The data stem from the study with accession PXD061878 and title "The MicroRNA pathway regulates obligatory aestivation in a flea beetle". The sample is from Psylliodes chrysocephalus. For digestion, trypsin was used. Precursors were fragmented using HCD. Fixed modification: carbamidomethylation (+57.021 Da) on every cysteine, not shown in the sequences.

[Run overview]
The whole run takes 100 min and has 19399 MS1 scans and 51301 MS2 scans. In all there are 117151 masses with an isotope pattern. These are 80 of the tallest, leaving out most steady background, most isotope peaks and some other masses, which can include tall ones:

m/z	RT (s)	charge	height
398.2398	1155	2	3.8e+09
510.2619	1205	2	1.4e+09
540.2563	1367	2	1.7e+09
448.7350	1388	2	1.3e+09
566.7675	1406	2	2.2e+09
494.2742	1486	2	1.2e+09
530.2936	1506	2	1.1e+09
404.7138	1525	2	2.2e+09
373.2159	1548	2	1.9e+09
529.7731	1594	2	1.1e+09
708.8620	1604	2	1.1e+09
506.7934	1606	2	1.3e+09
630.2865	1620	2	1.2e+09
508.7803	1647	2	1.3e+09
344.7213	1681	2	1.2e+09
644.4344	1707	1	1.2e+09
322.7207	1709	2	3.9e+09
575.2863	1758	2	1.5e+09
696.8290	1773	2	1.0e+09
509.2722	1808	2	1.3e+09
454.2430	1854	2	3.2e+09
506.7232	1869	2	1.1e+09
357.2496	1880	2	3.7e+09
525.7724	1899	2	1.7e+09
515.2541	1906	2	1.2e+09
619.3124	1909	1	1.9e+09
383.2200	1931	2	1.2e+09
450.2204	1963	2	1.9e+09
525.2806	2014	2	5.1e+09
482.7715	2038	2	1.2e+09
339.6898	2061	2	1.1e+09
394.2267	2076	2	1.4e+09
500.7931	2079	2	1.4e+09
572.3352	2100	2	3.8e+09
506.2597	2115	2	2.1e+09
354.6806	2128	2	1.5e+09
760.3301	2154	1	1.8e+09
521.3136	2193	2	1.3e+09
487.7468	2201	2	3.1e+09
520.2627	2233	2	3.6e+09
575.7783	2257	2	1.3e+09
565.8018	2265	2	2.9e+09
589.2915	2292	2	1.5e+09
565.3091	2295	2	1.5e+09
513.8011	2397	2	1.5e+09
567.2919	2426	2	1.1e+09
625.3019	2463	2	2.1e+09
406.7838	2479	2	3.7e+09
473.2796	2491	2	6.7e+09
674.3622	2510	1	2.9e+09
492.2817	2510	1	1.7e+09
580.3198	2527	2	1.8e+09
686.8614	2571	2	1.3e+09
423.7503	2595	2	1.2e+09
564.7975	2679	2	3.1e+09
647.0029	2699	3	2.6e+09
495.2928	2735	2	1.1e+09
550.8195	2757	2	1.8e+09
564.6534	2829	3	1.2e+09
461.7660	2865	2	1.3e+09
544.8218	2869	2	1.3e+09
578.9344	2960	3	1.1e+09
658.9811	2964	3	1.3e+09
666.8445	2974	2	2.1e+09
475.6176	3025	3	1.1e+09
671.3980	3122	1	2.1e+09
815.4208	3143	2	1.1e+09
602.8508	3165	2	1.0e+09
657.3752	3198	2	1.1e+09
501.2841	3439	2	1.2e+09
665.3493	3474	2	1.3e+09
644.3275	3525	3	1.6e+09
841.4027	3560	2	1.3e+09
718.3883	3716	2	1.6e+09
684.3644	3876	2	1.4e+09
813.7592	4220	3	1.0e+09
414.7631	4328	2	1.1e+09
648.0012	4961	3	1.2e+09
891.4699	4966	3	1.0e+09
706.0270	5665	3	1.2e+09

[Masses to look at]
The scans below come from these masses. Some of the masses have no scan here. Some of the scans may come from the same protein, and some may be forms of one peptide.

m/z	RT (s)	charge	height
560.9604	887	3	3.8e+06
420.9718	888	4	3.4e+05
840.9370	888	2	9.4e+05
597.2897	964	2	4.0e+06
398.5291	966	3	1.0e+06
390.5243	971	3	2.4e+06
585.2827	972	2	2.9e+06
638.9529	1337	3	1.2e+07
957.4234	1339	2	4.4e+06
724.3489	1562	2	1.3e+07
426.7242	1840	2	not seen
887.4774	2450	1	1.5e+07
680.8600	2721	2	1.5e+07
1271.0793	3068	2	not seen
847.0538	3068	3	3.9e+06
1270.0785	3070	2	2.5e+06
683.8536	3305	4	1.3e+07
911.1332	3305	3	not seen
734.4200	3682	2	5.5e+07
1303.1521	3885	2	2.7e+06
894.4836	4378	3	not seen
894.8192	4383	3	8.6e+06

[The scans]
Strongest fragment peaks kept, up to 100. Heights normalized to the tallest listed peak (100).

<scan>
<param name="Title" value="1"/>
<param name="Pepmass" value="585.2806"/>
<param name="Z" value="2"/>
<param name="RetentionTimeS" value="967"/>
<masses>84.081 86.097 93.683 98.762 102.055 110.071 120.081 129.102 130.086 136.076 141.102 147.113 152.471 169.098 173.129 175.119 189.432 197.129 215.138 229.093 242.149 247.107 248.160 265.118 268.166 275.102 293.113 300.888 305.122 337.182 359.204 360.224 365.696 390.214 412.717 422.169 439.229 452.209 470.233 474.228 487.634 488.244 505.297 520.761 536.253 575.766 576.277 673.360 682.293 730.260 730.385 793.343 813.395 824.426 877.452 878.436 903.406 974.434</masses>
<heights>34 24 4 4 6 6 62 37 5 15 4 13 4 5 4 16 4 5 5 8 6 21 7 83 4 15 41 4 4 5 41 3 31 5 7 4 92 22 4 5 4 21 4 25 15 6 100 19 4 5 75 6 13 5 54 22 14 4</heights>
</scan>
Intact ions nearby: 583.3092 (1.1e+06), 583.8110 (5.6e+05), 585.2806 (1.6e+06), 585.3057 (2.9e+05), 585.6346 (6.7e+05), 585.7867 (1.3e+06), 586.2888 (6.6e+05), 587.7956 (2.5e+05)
Hits:
- EYFGGKEPSR (0.99)
From: Endoplasmic reticulum chaperone BIP (PSYICH_LOCUS7878, A0A9P0CZ49)
Peak identities: 175.12: y1 +R, 359.20: y3 +PS, 488.24: y4 +E, 673.36: y6 +GK, 337.18: y6^2, 730.39: y7 +G, 365.70: y7^2, 877.45: y8 +F, 439.23: y8^2, 520.76: y9^2 +Y, 293.11: b2 +EY, 470.23: y4-H2O, 275.10: b2-H2O, 422.17: b3-H2O, 793.34: b7-H2O, 102.06: a1, 265.12: a2, 576.28: prec-H2O^2, 390.21: FGGK internal, 84.08: imm(K-NH3), 120.08: imm(F), 136.08: imm(Y)

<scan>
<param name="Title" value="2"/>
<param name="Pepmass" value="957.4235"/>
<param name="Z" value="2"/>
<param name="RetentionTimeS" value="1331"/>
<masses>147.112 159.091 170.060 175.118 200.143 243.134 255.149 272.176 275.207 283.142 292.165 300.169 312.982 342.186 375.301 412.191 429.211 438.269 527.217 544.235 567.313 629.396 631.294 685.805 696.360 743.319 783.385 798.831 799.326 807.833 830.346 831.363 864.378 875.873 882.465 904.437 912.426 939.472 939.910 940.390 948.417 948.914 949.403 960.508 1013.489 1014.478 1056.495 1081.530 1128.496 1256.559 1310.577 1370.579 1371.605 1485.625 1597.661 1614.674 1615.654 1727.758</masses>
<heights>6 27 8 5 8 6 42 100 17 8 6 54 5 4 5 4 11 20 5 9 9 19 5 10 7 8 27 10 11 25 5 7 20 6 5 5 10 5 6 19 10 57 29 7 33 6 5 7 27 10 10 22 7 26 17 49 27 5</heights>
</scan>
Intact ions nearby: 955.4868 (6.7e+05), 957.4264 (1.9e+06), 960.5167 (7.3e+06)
Hits:
- WLEDNQDTESEEYKK (0.99)
From: Endoplasmic reticulum chaperone BIP (PSYICH_LOCUS7878, A0A9P0CZ49)
Peak identities: 147.11: y1 +K, 275.21: y2 +K, 438.27: y3 +Y, 567.31: y4 +E, 696.36: y5 +E, 783.39: y6 +S, 912.43: y7 +E, 1128.50: y9 +DT, 1256.56: y10 +Q, 685.81: y11^2 +N, 1485.63: y12 +D, 743.32: y12^2, 1614.67: y13 +E, 807.83: y13^2, 1727.76: y14 +L, 864.38: y14^2, 300.17: b2 +WL, 429.21: b3 +E, 544.24: b4 +D, 1597.66: y13-NH3, 798.83: y13-H2O^2, 799.33: y13-NH3^2, 272.18: a2, 948.42: prec-H2O^2, 948.91: prec-NH3^2, 243.13: LE internal, 292.17: YK internal, 159.09: imm(W)

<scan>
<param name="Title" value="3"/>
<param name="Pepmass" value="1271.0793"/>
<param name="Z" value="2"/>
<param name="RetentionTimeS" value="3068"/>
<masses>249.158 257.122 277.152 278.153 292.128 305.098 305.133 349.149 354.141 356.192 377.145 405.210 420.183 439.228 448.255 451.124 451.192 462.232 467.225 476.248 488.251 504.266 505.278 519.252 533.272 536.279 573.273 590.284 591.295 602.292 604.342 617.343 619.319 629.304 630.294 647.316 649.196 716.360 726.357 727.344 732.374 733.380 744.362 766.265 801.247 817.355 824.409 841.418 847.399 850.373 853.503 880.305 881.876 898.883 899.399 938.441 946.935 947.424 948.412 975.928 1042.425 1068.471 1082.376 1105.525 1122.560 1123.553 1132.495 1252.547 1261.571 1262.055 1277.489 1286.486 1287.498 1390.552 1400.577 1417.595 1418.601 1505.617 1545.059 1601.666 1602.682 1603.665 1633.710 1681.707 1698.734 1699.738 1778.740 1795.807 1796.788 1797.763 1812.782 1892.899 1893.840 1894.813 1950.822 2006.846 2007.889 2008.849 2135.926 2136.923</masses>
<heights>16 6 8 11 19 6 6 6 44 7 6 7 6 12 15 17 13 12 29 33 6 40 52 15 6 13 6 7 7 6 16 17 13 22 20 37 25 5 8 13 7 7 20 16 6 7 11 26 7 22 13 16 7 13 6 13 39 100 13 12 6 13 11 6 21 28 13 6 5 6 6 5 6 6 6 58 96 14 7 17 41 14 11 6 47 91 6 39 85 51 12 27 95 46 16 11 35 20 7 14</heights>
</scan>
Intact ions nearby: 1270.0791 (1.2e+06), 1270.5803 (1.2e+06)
Hits:
- LYQGAGGPPPPSPGGDEDDDLKDEL as its M+2 isotope (0.99)
From: Endoplasmic reticulum chaperone BIP (PSYICH_LOCUS7878, A0A9P0CZ49)
Peak identities: 504.27: y4, 617.34: y5 +L, 732.37: y6 +D, 847.40: y7 +D, 1417.60: y13, 1601.67: y15 +PS, 1698.73: y16 +P, 1795.81: y17 +P, 946.94: y18^2 +P, 2006.85: y20 +GG, 277.15: b2 +LY, 405.21: b3 +Q, 462.23: b4 +G, 533.27: b5 +A, 590.28: b6 +G, 647.32: b7 +G, 744.36: b8 +P, 841.42: b9 +P, 1122.56: b12 +PPS, 1400.58: y13-NH3, 1681.71: y16-NH3, 1778.74: y17-NH3, 573.27: b6-NH3, 629.30: b7-H2O, 630.29: b7-NH3, 726.36: b8-H2O, 727.34: b8-NH3, 824.41: b9-NH3, 1105.53: b12-NH3, 249.16: a2, 505.28: a5, 619.32: a7, 1261.57: prec-NH3^2, 257.12: QGA internal, 349.15: YQG internal, 420.18: YQGA internal, 476.25: PPPPS internal, 733.38: y6 13C, 1123.55: b12 13C, 1418.60: y13 13C, 1602.68: y15 13C, 1699.74: y16 13C

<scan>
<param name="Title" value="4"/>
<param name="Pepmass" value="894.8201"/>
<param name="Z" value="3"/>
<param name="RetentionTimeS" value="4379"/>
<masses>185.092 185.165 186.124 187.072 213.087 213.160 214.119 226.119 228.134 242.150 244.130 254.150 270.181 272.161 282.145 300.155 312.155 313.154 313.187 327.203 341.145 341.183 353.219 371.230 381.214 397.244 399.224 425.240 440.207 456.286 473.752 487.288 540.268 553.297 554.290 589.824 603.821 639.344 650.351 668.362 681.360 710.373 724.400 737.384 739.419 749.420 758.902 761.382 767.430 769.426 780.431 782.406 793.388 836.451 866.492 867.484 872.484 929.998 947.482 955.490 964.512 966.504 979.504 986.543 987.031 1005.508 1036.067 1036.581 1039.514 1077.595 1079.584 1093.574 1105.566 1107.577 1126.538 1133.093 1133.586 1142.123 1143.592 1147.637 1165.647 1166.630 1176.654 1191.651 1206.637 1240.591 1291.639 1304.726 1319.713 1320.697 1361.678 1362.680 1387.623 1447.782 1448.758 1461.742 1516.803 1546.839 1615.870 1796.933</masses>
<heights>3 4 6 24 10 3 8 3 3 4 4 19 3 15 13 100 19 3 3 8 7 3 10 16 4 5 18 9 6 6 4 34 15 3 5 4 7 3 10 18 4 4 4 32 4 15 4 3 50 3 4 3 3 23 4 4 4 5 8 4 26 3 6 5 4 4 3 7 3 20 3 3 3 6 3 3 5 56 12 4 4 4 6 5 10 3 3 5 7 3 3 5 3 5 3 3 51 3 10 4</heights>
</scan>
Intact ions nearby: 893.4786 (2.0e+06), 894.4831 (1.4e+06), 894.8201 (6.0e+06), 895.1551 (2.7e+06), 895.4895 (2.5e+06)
Hits:
- EGIVPDVIDKVPDQVIQVSYPSGVK as its M+1 isotope (0.99)
From: Uncharacterized protein (PSYICH_LOCUS4481, A0A9P0G5Z2)
Peak identities: 487.29: y5, 650.35: y6 +Y, 737.38: y7 +S, 836.45: y8 +V, 964.51: y9 +Q, 1077.60: y10 +I, 1176.65: y11 +V, 1304.73: y12 +Q, 1516.80: y14 +PD, 758.90: y14^2, 1615.87: y15 +V, 872.48: y16^2 +K, 930.00: y17^2 +D, 986.54: y18^2 +I, 1036.07: y19^2 +V, 1142.12: y21^2 +PD, 1191.65: y22^2 +V, 187.07: b2 +EG, 300.16: b3 +I, 399.22: b4 +V, 710.37: b7 +PDV, 1165.65: b11, 947.48: y9-NH3, 473.75: y9-H2O^2, 282.15: b3-H2O, 381.21: b4-H2O, 1147.64: b11-H2O, 272.16: a3, 371.23: a4, 185.09: PS internal, 185.17: IV-CO internal, 213.09: PD internal, 213.16: IV internal, 228.13: QV internal, 242.15: IQ internal, 244.13: DK internal, 270.18: GIV internal, 312.16: VPD internal, 341.15: PDQ internal, 341.18: PSGV internal, 425.24: IVPD internal, 456.29: VIDK internal, 540.27: PDVID internal, 553.30: PDQVI internal, 668.36: PDVIDK internal, 681.36: PDQVIQ internal

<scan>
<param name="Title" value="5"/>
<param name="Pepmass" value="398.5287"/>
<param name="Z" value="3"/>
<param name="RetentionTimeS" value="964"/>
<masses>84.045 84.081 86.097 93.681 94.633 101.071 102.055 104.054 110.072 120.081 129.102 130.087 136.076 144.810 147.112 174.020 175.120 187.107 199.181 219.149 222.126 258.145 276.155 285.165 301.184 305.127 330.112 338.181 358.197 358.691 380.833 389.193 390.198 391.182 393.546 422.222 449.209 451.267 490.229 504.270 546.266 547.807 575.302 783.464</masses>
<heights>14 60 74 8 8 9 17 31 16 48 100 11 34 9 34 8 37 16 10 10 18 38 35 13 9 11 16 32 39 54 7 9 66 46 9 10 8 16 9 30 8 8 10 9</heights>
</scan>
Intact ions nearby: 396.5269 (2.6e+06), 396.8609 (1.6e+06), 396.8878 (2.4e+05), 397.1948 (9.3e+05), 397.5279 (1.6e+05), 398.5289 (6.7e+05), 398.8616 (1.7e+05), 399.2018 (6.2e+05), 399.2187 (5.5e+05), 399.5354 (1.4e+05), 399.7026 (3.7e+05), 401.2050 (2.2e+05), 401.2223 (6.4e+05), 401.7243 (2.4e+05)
Hits:
- TKMEEAIDEK (0.99)
From: Endoplasmic reticulum chaperone BIP (PSYICH_LOCUS7878, A0A9P0CZ49)
Peak identities: 147.11: y1 +K, 276.16: y2 +E, 391.18: y3 +D, 504.27: y4 +I, 575.30: y5 +A, 490.23: b4, 129.10: y1-H2O, 130.09: y1-NH3, 258.15: y2-H2O, 84.05: imm(E-H2O), 84.08: imm(K-NH3), 86.10: imm(L/I), 102.06: imm(E), 104.05: imm(M)

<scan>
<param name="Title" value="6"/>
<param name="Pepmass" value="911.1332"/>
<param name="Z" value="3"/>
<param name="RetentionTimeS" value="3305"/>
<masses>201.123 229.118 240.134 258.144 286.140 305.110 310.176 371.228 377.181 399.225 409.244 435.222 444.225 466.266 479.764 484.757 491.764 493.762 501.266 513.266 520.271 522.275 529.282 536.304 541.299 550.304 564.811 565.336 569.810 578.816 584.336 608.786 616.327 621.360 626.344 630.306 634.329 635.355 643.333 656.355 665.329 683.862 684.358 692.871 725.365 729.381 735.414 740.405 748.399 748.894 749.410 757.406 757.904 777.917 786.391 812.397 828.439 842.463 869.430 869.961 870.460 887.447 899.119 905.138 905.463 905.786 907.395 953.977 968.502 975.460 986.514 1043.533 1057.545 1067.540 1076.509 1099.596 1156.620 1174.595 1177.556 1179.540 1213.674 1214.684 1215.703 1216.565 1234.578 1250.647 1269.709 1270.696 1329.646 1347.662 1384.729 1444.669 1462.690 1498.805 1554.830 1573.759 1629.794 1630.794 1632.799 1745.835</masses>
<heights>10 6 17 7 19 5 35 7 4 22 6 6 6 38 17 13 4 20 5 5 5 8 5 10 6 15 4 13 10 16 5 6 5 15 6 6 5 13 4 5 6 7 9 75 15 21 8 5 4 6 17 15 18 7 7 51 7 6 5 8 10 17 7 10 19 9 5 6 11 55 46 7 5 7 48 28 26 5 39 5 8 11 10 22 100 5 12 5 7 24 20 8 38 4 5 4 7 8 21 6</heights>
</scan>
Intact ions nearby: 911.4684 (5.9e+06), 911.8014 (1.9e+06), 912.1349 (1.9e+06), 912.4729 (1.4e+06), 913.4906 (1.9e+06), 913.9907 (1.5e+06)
Hits:
- KEKDEVGTVIGIDLGTTYSCVGVYK (0.99)
From: Endoplasmic reticulum chaperone BIP (PSYICH_LOCUS7878, A0A9P0CZ49)
Peak identities: 310.18: y2 +YK, 409.24: y3 +V, 466.27: y4 +G, 565.34: y5 +V, 725.37: y6 +C, 812.40: y7 +S, 975.46: y8 +Y, 1076.51: y9 +T, 1177.56: y10 +T, 1234.58: y11 +G, 1347.66: y12 +L, 1462.69: y13 +D, 1632.80: y15 +GI, 258.14: b2 +KE, 501.27: b4 +KD, 630.31: b5 +E, 729.38: b6 +V, 786.39: b7 +G, 887.45: b8 +T, 444.23: b8^2, 986.51: b9 +V, 493.76: b9^2, 1099.60: b10 +I, 550.30: b10^2, 1156.62: b11 +G, 578.82: b11^2, 1269.71: b12 +I, 635.36: b12^2, 1384.73: b13 +D, 692.87: b13^2, 749.41: b14^2 +L, 1554.83: b15 +G, 777.92: b15^2, 828.44: b16^2 +T, 1216.57: y11-H2O, 608.79: y11-H2O^2, 1329.65: y12-H2O, 665.33: y12-H2O^2, 1444.67: y13-H2O, 240.13: b2-H2O, 869.43: b8-H2O, 435.22: b8-H2O^2, 968.50: b9-H2O, 484.76: b9-H2O^2, 541.30: b10-H2O^2, 569.81: b11-H2O^2, 626.34: b12-H2O^2, 683.86: b13-H2O^2, 684.36: b13-NH3^2, 740.41: b14-H2O^2, 869.96: b17-H2O^2, 870.46: b17-NH3^2, 905.14: prec-H2O^3, 905.46: prec-NH3^3, 201.12: TV internal, 229.12: EV internal, 286.14: EVG internal, 371.23: GTVI internal, 399.23: IGID internal

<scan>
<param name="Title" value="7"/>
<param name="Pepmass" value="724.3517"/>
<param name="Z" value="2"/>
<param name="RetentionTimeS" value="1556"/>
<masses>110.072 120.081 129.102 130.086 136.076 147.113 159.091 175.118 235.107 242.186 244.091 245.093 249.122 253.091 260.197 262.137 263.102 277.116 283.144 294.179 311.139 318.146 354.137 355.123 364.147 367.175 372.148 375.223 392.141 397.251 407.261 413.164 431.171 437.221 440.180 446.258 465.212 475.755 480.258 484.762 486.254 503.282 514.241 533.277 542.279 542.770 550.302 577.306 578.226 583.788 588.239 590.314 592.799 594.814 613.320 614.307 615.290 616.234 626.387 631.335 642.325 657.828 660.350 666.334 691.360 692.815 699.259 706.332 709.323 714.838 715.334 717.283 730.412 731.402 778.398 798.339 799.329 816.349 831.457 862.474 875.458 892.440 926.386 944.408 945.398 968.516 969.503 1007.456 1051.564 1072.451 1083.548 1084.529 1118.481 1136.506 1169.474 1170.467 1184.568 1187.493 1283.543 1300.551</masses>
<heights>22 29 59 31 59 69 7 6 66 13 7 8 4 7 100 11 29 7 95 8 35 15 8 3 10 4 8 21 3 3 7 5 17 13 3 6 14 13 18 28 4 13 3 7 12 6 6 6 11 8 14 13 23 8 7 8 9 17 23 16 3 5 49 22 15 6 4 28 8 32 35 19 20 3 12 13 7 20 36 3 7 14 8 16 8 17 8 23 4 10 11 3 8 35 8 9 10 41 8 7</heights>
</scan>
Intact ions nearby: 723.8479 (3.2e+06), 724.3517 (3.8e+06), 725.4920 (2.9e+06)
Hits:
- DFTDHTVQQDLK as its M+1 isotope (0.99)
From: Endoplasmic reticulum chaperone BIP (PSYICH_LOCUS7878, A0A9P0CZ49)
Peak identities: 147.11: y1 +K, 260.20: y2 +L, 375.22: y3 +D, 503.28: y4 +Q, 631.34: y5 +Q, 730.41: y6 +V, 831.46: y7 +T, 968.52: y8 +H, 484.76: y8^2, 1083.55: y9 +D, 542.28: y9^2, 592.80: y10^2 +T, 666.33: y11^2 +F, 263.10: b2 +DF, 364.15: b3 +T, 616.23: b5 +DH, 717.28: b6 +T, 816.35: b7 +V, 944.41: b8 +Q, 1187.49: b10 +QD, 129.10: y1-H2O, 130.09: y1-NH3, 242.19: y2-H2O, 486.25: y4-NH3, 614.31: y5-NH3, 475.76: y8-H2O^2, 533.28: y9-H2O^2, 583.79: y10-H2O^2, 657.83: y11-NH3^2, 245.09: b2-H2O, 798.34: b7-H2O, 1169.47: b10-H2O, 1170.47: b10-NH3, 1283.54: b11-NH3, 235.11: a2, 588.24: a5, 714.84: prec-H2O^2, 715.33: prec-NH3^2, 244.09: QD internal, 249.12: FT internal, 253.09: DH internal, 110.07: imm(H), 120.08: imm(F)

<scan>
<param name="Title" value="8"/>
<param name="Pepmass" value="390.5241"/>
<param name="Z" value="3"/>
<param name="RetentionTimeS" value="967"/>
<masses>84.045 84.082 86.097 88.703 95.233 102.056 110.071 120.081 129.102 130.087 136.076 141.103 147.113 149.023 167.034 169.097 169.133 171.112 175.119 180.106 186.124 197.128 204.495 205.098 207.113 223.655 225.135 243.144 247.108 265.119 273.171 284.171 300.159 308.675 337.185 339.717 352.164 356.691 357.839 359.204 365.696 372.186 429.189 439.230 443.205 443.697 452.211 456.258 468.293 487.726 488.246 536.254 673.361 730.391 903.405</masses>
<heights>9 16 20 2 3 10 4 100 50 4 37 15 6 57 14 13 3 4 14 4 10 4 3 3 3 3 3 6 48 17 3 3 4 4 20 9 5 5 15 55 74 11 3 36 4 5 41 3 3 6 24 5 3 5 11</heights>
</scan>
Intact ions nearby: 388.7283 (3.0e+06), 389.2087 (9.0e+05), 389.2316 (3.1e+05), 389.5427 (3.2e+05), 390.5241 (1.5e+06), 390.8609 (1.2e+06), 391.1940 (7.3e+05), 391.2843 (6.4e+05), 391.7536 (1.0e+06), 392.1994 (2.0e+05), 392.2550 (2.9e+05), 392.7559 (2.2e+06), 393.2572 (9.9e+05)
The same neutral mass as scan 1, at another charge and at about the same time. Recurring here: scan 1's y1, y3, y4, y6, y6^2, y7^2 and y8^2.
Hits:
- EYFGGKEPSR (0.99)
From: Endoplasmic reticulum chaperone BIP (PSYICH_LOCUS7878, A0A9P0CZ49)
Peak identities: 175.12: y1 +R, 359.20: y3 +PS, 180.11: y3^2, 488.25: y4 +E, 308.68: y5^2 +K, 673.36: y6 +G, 337.19: y6^2, 365.70: y7^2 +G, 439.23: y8^2 +F, 300.16: y5-NH3^2, 356.69: y7-H2O^2, 102.06: a1, 265.12: a2, 186.12: GK internal, 205.10: FG internal, 243.14: GGK internal, 372.19: GGKE internal, 84.05: imm(E-H2O), 84.08: imm(K-NH3), 120.08: imm(F), 136.08: imm(Y)

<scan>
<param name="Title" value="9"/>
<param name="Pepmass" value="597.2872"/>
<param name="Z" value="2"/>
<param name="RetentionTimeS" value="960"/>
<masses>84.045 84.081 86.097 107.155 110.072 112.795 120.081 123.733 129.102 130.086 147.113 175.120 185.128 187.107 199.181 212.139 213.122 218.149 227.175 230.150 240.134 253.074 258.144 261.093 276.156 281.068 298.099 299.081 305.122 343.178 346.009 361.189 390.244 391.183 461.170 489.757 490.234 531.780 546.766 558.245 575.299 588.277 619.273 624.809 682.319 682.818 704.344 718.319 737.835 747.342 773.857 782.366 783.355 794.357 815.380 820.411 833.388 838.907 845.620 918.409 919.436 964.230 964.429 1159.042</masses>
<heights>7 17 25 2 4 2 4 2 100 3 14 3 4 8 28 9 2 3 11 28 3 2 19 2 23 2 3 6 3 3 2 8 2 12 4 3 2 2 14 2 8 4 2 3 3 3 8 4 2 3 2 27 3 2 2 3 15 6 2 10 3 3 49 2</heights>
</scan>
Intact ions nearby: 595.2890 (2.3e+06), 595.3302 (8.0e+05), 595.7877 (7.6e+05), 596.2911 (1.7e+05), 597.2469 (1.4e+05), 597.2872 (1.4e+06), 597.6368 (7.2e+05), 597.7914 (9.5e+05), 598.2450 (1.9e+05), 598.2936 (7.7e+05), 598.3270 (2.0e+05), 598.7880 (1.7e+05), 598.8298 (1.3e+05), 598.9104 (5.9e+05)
The same neutral mass as scan 5, in a different charge state and at about the same time. The peaks in common include that scan's b4, y1, y2, y3 and y5.
Hits:
- TKMEEAIDEK (0.99)
From: Endoplasmic reticulum chaperone BIP (PSYICH_LOCUS7878, A0A9P0CZ49)
Peak identities: 147.11: y1 +K, 276.16: y2 +E, 391.18: y3 +D, 575.30: y5 +AI, 704.34: y6 +E, 833.39: y7 +E, 964.43: y8 +M, 546.77: y9^2 +K, 230.15: b2 +TK, 361.19: b3 +M, 490.23: b4 +E, 619.27: b5 +E, 918.41: b8 +AID, 129.10: y1-H2O, 130.09: y1-NH3, 258.14: y2-H2O, 815.38: y7-H2O, 212.14: b2-H2O, 213.12: b2-NH3, 343.18: b3-H2O, 588.28: prec-H2O^2, 185.13: AI internal, 461.17: MEEA internal, 84.05: imm(E-H2O), 84.08: imm(K-NH3), 86.10: imm(L/I)

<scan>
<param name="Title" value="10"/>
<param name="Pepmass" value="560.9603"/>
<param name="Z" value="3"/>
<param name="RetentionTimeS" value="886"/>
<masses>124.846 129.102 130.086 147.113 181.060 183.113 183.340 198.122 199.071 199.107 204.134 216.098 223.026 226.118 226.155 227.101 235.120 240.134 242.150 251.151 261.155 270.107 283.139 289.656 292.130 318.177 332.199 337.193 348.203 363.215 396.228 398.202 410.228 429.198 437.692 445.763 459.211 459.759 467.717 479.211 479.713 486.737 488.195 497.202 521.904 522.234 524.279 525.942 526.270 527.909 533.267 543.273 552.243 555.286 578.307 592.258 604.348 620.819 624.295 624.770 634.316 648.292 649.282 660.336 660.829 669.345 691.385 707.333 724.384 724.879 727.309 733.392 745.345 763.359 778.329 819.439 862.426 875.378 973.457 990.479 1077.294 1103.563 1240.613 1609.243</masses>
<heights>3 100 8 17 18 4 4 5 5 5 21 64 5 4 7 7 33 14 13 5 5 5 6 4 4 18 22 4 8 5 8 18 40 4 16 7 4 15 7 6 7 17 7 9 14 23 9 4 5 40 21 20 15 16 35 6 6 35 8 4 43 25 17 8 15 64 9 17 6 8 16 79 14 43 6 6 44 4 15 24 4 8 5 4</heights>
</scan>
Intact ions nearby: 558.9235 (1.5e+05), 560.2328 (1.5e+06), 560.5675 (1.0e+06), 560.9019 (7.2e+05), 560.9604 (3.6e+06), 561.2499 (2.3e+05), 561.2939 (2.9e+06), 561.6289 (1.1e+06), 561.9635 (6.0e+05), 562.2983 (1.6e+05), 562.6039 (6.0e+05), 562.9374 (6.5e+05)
Hits:
- SQKPHIQVETSQGNK (0.99)
From: Endoplasmic reticulum chaperone BIP (PSYICH_LOCUS7878, A0A9P0CZ49)
Peak identities: 147.11: y1 +K, 261.16: y2 +N, 318.18: y3 +G, 533.27: y5 +SQ, 634.32: y6 +T, 763.36: y7 +E, 862.43: y8 +V, 990.48: y9 +Q, 1103.56: y10 +I, 620.82: y11^2 +H, 669.35: y12^2 +P, 733.39: y13^2 +K, 216.10: b2 +SQ, 578.31: b5 +KPH, 289.66: b5^2, 691.39: b6 +I, 819.44: b7 +Q, 410.23: b7^2, 459.76: b8^2 +V, 524.28: b9^2 +E, 129.10: y1-H2O, 130.09: y1-NH3, 745.35: y7-H2O, 973.46: y9-NH3, 486.74: y9-H2O^2, 660.34: y12-H2O^2, 660.83: y12-NH3^2, 724.38: y13-H2O^2, 724.88: y13-NH3^2, 199.07: b2-NH3, 337.19: b6-H2O^2, 555.29: prec-NH3^3, 226.16: KP internal, 235.12: PH internal, 242.15: IQ internal, 251.15: HI internal, 348.20: PHI internal, 363.22: KPH internal

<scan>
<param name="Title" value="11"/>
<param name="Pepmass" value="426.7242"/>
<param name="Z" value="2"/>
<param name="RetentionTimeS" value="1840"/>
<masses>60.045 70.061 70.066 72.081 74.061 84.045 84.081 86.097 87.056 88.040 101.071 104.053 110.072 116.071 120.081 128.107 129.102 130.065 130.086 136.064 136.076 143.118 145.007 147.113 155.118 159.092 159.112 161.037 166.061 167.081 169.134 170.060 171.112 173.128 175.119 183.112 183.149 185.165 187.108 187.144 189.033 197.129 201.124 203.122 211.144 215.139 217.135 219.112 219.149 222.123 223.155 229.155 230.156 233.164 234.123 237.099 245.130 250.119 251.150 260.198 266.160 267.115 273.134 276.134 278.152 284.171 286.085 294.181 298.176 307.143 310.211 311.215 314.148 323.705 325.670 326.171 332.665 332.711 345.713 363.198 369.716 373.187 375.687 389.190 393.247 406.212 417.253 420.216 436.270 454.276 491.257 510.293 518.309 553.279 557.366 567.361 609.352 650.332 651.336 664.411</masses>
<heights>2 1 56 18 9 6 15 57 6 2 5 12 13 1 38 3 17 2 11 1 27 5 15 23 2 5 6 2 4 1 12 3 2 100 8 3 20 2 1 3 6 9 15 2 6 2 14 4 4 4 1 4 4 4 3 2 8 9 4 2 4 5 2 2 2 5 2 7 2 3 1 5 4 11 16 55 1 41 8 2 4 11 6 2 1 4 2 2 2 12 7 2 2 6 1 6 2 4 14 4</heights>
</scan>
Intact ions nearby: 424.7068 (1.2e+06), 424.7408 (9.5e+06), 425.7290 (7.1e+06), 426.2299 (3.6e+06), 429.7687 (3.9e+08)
Hits: unidentified

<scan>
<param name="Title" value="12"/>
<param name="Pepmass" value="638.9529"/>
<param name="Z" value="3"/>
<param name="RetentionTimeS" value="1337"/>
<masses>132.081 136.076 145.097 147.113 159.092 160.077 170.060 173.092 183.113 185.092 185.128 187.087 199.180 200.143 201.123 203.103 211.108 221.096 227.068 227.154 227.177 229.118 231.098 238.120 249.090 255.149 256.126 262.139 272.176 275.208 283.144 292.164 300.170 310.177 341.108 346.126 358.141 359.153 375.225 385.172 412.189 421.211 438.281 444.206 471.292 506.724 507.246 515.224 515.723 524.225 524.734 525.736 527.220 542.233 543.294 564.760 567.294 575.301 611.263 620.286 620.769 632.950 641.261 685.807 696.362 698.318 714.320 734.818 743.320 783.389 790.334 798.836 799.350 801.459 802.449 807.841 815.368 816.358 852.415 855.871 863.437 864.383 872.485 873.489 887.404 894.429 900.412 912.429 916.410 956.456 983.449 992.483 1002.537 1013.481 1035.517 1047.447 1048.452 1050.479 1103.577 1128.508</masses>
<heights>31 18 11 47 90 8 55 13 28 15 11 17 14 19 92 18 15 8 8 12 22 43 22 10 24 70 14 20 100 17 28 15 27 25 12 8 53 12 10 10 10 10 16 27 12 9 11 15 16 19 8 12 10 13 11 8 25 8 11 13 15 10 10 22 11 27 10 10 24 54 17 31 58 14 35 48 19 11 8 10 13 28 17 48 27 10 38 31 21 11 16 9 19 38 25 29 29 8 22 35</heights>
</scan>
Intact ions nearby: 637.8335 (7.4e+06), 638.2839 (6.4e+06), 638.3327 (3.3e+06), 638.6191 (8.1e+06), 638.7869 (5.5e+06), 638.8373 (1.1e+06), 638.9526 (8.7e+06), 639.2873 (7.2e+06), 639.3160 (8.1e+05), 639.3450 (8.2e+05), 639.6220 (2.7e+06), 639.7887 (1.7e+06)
Hits:
- WLEDNQDTESEEYKK as its M+1 isotope (0.99)
From: Endoplasmic reticulum chaperone BIP (PSYICH_LOCUS7878, A0A9P0CZ49)
Peak identities: 147.11: y1 +K, 275.21: y2 +K, 696.36: y5 +EEY, 783.39: y6 +S, 912.43: y7 +E, 1013.48: y8 +T, 507.25: y8^2, 1128.51: y9 +D, 564.76: y9^2, 685.81: y11^2 +NQ, 743.32: y12^2 +D, 807.84: y13^2 +E, 864.38: y14^2 +L, 300.17: b2 +WL, 894.43: y7-H2O, 798.84: y13-H2O^2, 855.87: y14-NH3^2, 641.26: b5-NH3, 272.18: a2, 632.95: prec-NH3^3, 346.13: DTE internal, 421.21: EYK internal, 136.08: imm(Y), 159.09: imm(W)

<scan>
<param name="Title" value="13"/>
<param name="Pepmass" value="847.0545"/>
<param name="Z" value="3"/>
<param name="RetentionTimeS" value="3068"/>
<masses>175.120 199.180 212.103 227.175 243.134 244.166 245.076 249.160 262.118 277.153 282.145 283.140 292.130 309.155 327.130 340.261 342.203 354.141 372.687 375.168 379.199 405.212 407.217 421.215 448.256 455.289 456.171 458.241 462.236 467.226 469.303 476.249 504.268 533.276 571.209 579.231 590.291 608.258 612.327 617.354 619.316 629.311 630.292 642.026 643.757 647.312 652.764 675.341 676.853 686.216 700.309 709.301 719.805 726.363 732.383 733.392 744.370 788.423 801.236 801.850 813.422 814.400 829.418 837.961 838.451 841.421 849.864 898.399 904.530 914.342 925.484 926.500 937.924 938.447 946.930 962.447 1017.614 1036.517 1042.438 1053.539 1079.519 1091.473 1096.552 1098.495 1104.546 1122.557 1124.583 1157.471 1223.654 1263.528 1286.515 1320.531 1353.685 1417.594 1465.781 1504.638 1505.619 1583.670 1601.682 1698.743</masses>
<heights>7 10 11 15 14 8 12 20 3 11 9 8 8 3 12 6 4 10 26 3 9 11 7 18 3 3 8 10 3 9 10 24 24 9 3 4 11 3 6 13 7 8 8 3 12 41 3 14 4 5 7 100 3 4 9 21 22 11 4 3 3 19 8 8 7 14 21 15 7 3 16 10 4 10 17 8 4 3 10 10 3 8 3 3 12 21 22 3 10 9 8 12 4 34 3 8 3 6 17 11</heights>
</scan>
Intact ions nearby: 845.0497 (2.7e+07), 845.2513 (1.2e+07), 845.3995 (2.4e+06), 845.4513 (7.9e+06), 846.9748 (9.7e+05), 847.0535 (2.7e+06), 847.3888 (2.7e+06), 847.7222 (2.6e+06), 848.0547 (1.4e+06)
Hits:
- LYQGAGGPPPPSPGGDEDDDLKDEL (0.99)
From: Endoplasmic reticulum chaperone BIP (PSYICH_LOCUS7878, A0A9P0CZ49)
Peak identities: 504.27: y4, 617.35: y5 +L, 732.38: y6 +D, 962.45: y8 +DD, 1091.47: y9 +E, 1263.53: y11 +GD, 1320.53: y12 +G, 1417.59: y13 +P, 709.30: y13^2, 1504.64: y14 +S, 1601.68: y15 +P, 1698.74: y16 +P, 849.86: y16^2, 898.40: y17^2 +P, 946.93: y18^2 +P, 277.15: b2 +LY, 405.21: b3 +Q, 462.24: b4 +G, 533.28: b5 +A, 590.29: b6 +G, 647.31: b7 +G, 744.37: b8 +P, 841.42: b9 +P, 1122.56: b12 +PPS, 243.13: y2-H2O, 700.31: y13-H2O^2, 1583.67: y15-H2O, 937.92: y18-H2O^2, 629.31: b7-H2O, 630.29: b7-NH3, 726.36: b8-H2O, 1104.55: b12-H2O, 249.16: a2, 619.32: a7, 813.42: a9, 212.10: GGP internal, 245.08: DE internal, 282.15: PPS internal, 283.14: AGGP internal, 292.13: YQ internal, 309.16: GGPP internal, 327.13: PGGD internal, 379.20: PPPS internal, 456.17: PGGDE internal, 476.25: PPPPS internal

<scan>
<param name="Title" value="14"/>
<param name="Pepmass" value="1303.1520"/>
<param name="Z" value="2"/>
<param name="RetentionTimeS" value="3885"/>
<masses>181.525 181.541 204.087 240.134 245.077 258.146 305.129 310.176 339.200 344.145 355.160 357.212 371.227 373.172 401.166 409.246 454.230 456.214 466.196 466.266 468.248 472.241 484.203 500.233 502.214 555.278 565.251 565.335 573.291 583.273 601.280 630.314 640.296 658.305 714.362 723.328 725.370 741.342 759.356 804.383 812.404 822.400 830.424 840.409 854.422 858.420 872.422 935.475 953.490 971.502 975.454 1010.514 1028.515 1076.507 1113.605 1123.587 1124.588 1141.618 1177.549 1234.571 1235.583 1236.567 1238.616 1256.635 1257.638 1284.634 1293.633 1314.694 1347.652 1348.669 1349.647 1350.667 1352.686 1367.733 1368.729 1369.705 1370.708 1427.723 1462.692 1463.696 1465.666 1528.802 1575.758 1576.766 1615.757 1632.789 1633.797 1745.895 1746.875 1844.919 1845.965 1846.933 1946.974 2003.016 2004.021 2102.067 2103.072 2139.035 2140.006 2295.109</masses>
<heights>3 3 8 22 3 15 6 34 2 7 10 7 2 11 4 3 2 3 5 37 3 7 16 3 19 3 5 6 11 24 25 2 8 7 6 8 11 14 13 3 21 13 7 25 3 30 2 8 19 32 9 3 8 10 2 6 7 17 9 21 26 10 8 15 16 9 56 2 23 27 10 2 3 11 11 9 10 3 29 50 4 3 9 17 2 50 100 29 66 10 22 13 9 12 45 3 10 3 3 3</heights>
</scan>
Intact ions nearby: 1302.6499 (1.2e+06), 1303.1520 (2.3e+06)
Hits:
- EKDEVGTVIGIDLGTTYSCVGVYK as its M+2 isotope (0.99)
From: Endoplasmic reticulum chaperone BIP (PSYICH_LOCUS7878, A0A9P0CZ49)
Peak identities: 310.18: y2 +YK, 409.25: y3 +V, 466.27: y4 +G, 565.34: y5 +V, 725.37: y6 +C, 812.40: y7 +S, 975.45: y8 +Y, 1076.51: y9 +T, 1177.55: y10 +T, 1234.57: y11 +G, 1347.65: y12 +L, 1462.69: y13 +D, 1575.76: y14 +I, 1632.79: y15 +G, 1745.90: y16 +I, 1844.92: y17 +V, 2003.02: y19 +GT, 2102.07: y20 +V, 258.15: b2 +EK, 373.17: b3 +D, 502.21: b4 +E, 601.28: b5 +V, 658.31: b6 +G, 759.36: b7 +T, 858.42: b8 +V, 971.50: b9 +I, 1028.52: b10 +G, 1141.62: b11 +I, 1256.64: b12 +D, 1369.71: b13 +L, 723.33: y13-NH3^2, 1615.76: y15-NH3, 240.13: b2-H2O, 355.16: b3-H2O, 484.20: b4-H2O, 583.27: b5-H2O, 640.30: b6-H2O, 741.34: b7-H2O, 840.41: b8-H2O, 953.49: b9-H2O, 1010.51: b10-H2O, 1123.59: b11-H2O, 1124.59: b11-NH3, 1238.62: b12-H2O, 1352.69: b13-NH3, 573.29: a5, 830.42: a8, 1293.63: prec-NH3^2, 245.08: DE internal, 344.15: DEV internal, 357.21: VGTV internal, 371.23: GTVI internal, 401.17: DEVG internal, 472.24: KDEV internal, 1235.58: y11 13C, 1257.64: b12 13C, 1370.71: b13 13C, 1463.70: y13 13C, 1576.77: y14 13C, 1633.80: y15 13C, 2004.02: y19 13C, 2103.07: y20 13C

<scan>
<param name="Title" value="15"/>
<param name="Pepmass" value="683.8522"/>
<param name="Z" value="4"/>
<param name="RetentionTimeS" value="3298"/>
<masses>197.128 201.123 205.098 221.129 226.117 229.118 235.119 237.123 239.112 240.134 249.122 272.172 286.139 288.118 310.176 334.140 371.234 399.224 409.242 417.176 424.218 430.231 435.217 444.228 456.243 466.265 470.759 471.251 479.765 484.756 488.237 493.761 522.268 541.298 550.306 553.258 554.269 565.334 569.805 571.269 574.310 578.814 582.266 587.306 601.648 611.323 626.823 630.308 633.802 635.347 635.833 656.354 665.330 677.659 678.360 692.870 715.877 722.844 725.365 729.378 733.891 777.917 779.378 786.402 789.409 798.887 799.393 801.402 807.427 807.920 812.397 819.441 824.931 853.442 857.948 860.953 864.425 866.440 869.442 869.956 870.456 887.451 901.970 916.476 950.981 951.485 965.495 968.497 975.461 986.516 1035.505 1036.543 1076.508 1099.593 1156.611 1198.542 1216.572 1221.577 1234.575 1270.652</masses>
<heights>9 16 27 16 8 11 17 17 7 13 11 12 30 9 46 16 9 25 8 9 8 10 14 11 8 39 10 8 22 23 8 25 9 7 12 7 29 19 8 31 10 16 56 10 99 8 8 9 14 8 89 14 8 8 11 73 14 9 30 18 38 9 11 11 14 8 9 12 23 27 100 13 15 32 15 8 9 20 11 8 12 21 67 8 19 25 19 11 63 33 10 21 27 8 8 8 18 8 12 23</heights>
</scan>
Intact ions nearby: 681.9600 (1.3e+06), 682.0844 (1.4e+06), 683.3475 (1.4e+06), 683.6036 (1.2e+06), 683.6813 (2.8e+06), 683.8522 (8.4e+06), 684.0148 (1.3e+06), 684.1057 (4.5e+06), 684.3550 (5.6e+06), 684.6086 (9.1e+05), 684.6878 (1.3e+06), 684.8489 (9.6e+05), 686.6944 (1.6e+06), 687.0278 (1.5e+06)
Hits:
- KEKDEVGTVIGIDLGTTYSCVGVYK as its M+1 isotope (0.99)
From: Endoplasmic reticulum chaperone BIP (PSYICH_LOCUS7878, A0A9P0CZ49)
Peak identities: 310.18: y2 +YK, 409.24: y3 +V, 466.27: y4 +G, 565.33: y5 +V, 725.37: y6 +C, 812.40: y7 +S, 975.46: y8 +Y, 488.24: y8^2, 1076.51: y9 +T, 1234.58: y11 +GT, 630.31: b5, 729.38: b6 +V, 786.40: b7 +G, 887.45: b8 +T, 444.23: b8^2, 986.52: b9 +V, 493.76: b9^2, 1099.59: b10 +I, 550.31: b10^2, 1156.61: b11 +G, 578.81: b11^2, 692.87: b13^2 +ID, 777.92: b15^2 +LG, 1216.57: y11-H2O, 665.33: y12-H2O^2, 722.84: y13-H2O^2, 779.38: y14-H2O^2, 240.13: b2-H2O, 869.44: b8-H2O, 435.22: b8-H2O^2, 968.50: b9-H2O, 484.76: b9-H2O^2, 541.30: b10-H2O^2, 569.81: b11-H2O^2, 819.44: b16-H2O^2, 869.96: b17-H2O^2, 870.46: b17-NH3^2, 201.12: TV internal, 229.12: EV internal, 286.14: EVG internal, 399.22: IGID internal

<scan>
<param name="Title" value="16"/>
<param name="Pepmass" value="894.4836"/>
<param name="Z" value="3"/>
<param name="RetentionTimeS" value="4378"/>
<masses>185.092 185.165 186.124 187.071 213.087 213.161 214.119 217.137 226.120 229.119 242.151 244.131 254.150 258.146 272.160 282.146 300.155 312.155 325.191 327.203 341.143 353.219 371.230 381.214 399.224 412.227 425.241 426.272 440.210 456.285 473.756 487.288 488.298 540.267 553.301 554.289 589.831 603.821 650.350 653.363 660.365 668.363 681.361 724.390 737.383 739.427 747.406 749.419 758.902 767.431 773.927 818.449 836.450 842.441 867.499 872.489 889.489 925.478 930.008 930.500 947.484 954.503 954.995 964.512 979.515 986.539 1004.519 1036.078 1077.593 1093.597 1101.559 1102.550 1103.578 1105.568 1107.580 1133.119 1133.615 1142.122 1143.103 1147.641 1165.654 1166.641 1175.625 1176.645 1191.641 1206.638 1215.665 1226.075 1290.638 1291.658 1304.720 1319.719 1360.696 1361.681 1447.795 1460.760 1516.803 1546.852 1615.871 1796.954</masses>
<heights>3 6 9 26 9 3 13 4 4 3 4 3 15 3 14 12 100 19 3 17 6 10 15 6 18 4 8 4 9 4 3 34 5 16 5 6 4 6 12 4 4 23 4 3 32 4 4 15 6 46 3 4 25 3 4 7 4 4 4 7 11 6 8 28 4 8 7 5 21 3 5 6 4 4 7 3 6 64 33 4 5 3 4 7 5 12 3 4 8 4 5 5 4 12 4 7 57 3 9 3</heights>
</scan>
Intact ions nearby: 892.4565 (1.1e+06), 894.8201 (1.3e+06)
Hits:
- EGIVPDVIDKVPDQVIQVSYPSGVK (0.99)
From: Uncharacterized protein (PSYICH_LOCUS4481, A0A9P0G5Z2)
Peak identities: 487.29: y5, 650.35: y6 +Y, 737.38: y7 +S, 836.45: y8 +V, 964.51: y9 +Q, 1077.59: y10 +I, 1304.72: y12 +QV, 1516.80: y14 +PD, 758.90: y14^2, 1615.87: y15 +V, 872.49: y16^2 +K, 930.01: y17^2 +D, 986.54: y18^2 +I, 1036.08: y19^2 +V, 1093.60: y20^2 +D, 1142.12: y21^2 +P, 1191.64: y22^2 +V, 187.07: b2 +EG, 300.16: b3 +I, 399.22: b4 +V, 1165.65: b11, 818.45: y8-H2O, 947.48: y9-NH3, 473.76: y9-H2O^2, 1133.12: y21-H2O^2, 1133.62: y21-NH3^2, 282.15: b3-H2O, 381.21: b4-H2O, 1147.64: b11-H2O, 1360.70: b13-NH3, 272.16: a3, 371.23: a4, 185.09: PS internal, 185.17: IV-CO internal, 213.09: PD internal, 213.16: IV internal, 229.12: ID internal, 242.15: IQ internal, 244.13: DK internal, 312.16: VPD internal, 341.14: PDQ internal, 425.24: IVPD internal, 440.21: VPDQ internal, 456.29: VIDK internal, 540.27: PDVID internal, 553.30: PDQVI internal, 668.36: PDVIDK internal, 681.36: PDQVIQ internal
Probable second peptide in the scan: NVLVADAVDAACVDLLK (2+, m/z 893.48): 214.12: b2, 327.20: b3, 426.27: b4, 747.41: y6, 1103.58: y10

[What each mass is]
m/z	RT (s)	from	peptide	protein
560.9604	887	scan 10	SQKPHIQVETSQGNK	Endoplasmic reticulum chaperone BIP (A0A9P0CZ49)
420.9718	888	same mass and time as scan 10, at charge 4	SQKPHIQVETSQGNK	Endoplasmic reticulum chaperone BIP (A0A9P0CZ49)
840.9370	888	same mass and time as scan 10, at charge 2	SQKPHIQVETSQGNK	Endoplasmic reticulum chaperone BIP (A0A9P0CZ49)
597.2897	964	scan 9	TKMEEAIDEK	Endoplasmic reticulum chaperone BIP (A0A9P0CZ49)
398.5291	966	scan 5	TKMEEAIDEK	Endoplasmic reticulum chaperone BIP (A0A9P0CZ49)
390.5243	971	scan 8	EYFGGKEPSR	Endoplasmic reticulum chaperone BIP (A0A9P0CZ49)
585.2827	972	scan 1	EYFGGKEPSR	Endoplasmic reticulum chaperone BIP (A0A9P0CZ49)
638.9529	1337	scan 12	WLEDNQDTESEEYKK as its M+1 isotope	Endoplasmic reticulum chaperone BIP (A0A9P0CZ49)
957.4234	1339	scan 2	WLEDNQDTESEEYKK	Endoplasmic reticulum chaperone BIP (A0A9P0CZ49)
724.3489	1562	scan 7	DFTDHTVQQDLK as its M+1 isotope	Endoplasmic reticulum chaperone BIP (A0A9P0CZ49)
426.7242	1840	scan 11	unknown	-
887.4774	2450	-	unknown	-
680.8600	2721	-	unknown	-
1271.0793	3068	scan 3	LYQGAGGPPPPSPGGDEDDDLKDEL as its M+2 isotope	Endoplasmic reticulum chaperone BIP (A0A9P0CZ49)
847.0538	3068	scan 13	LYQGAGGPPPPSPGGDEDDDLKDEL	Endoplasmic reticulum chaperone BIP (A0A9P0CZ49)
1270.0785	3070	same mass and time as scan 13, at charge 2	LYQGAGGPPPPSPGGDEDDDLKDEL	Endoplasmic reticulum chaperone BIP (A0A9P0CZ49)
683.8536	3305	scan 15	KEKDEVGTVIGIDLGTTYSCVGVYK as its M+1 isotope	Endoplasmic reticulum chaperone BIP (A0A9P0CZ49)
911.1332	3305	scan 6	KEKDEVGTVIGIDLGTTYSCVGVYK	Endoplasmic reticulum chaperone BIP (A0A9P0CZ49)
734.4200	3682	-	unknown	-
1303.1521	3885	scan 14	EKDEVGTVIGIDLGTTYSCVGVYK as its M+2 isotope	Endoplasmic reticulum chaperone BIP (A0A9P0CZ49)
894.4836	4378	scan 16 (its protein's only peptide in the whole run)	EGIVPDVIDKVPDQVIQVSYPSGVK	Uncharacterized protein (A0A9P0G5Z2) (rests on one peptide)
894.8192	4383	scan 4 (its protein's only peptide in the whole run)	EGIVPDVIDKVPDQVIQVSYPSGVK as its M+1 isotope	Uncharacterized protein (A0A9P0G5Z2) (rests on one peptide)

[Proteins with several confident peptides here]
- Scans 1, 2, 3, 5, 6, 7, 8, 9, 10, 12, 13, 14 and 15: 8 peptides of Endoplasmic reticulum chaperone BIP (PSYICH_LOCUS7878, A0A9P0CZ49). These scans cover residues 24-48, 104-115, 125-139, 378-387, 593-602, 605-619 and 635-659 of its 659 residues.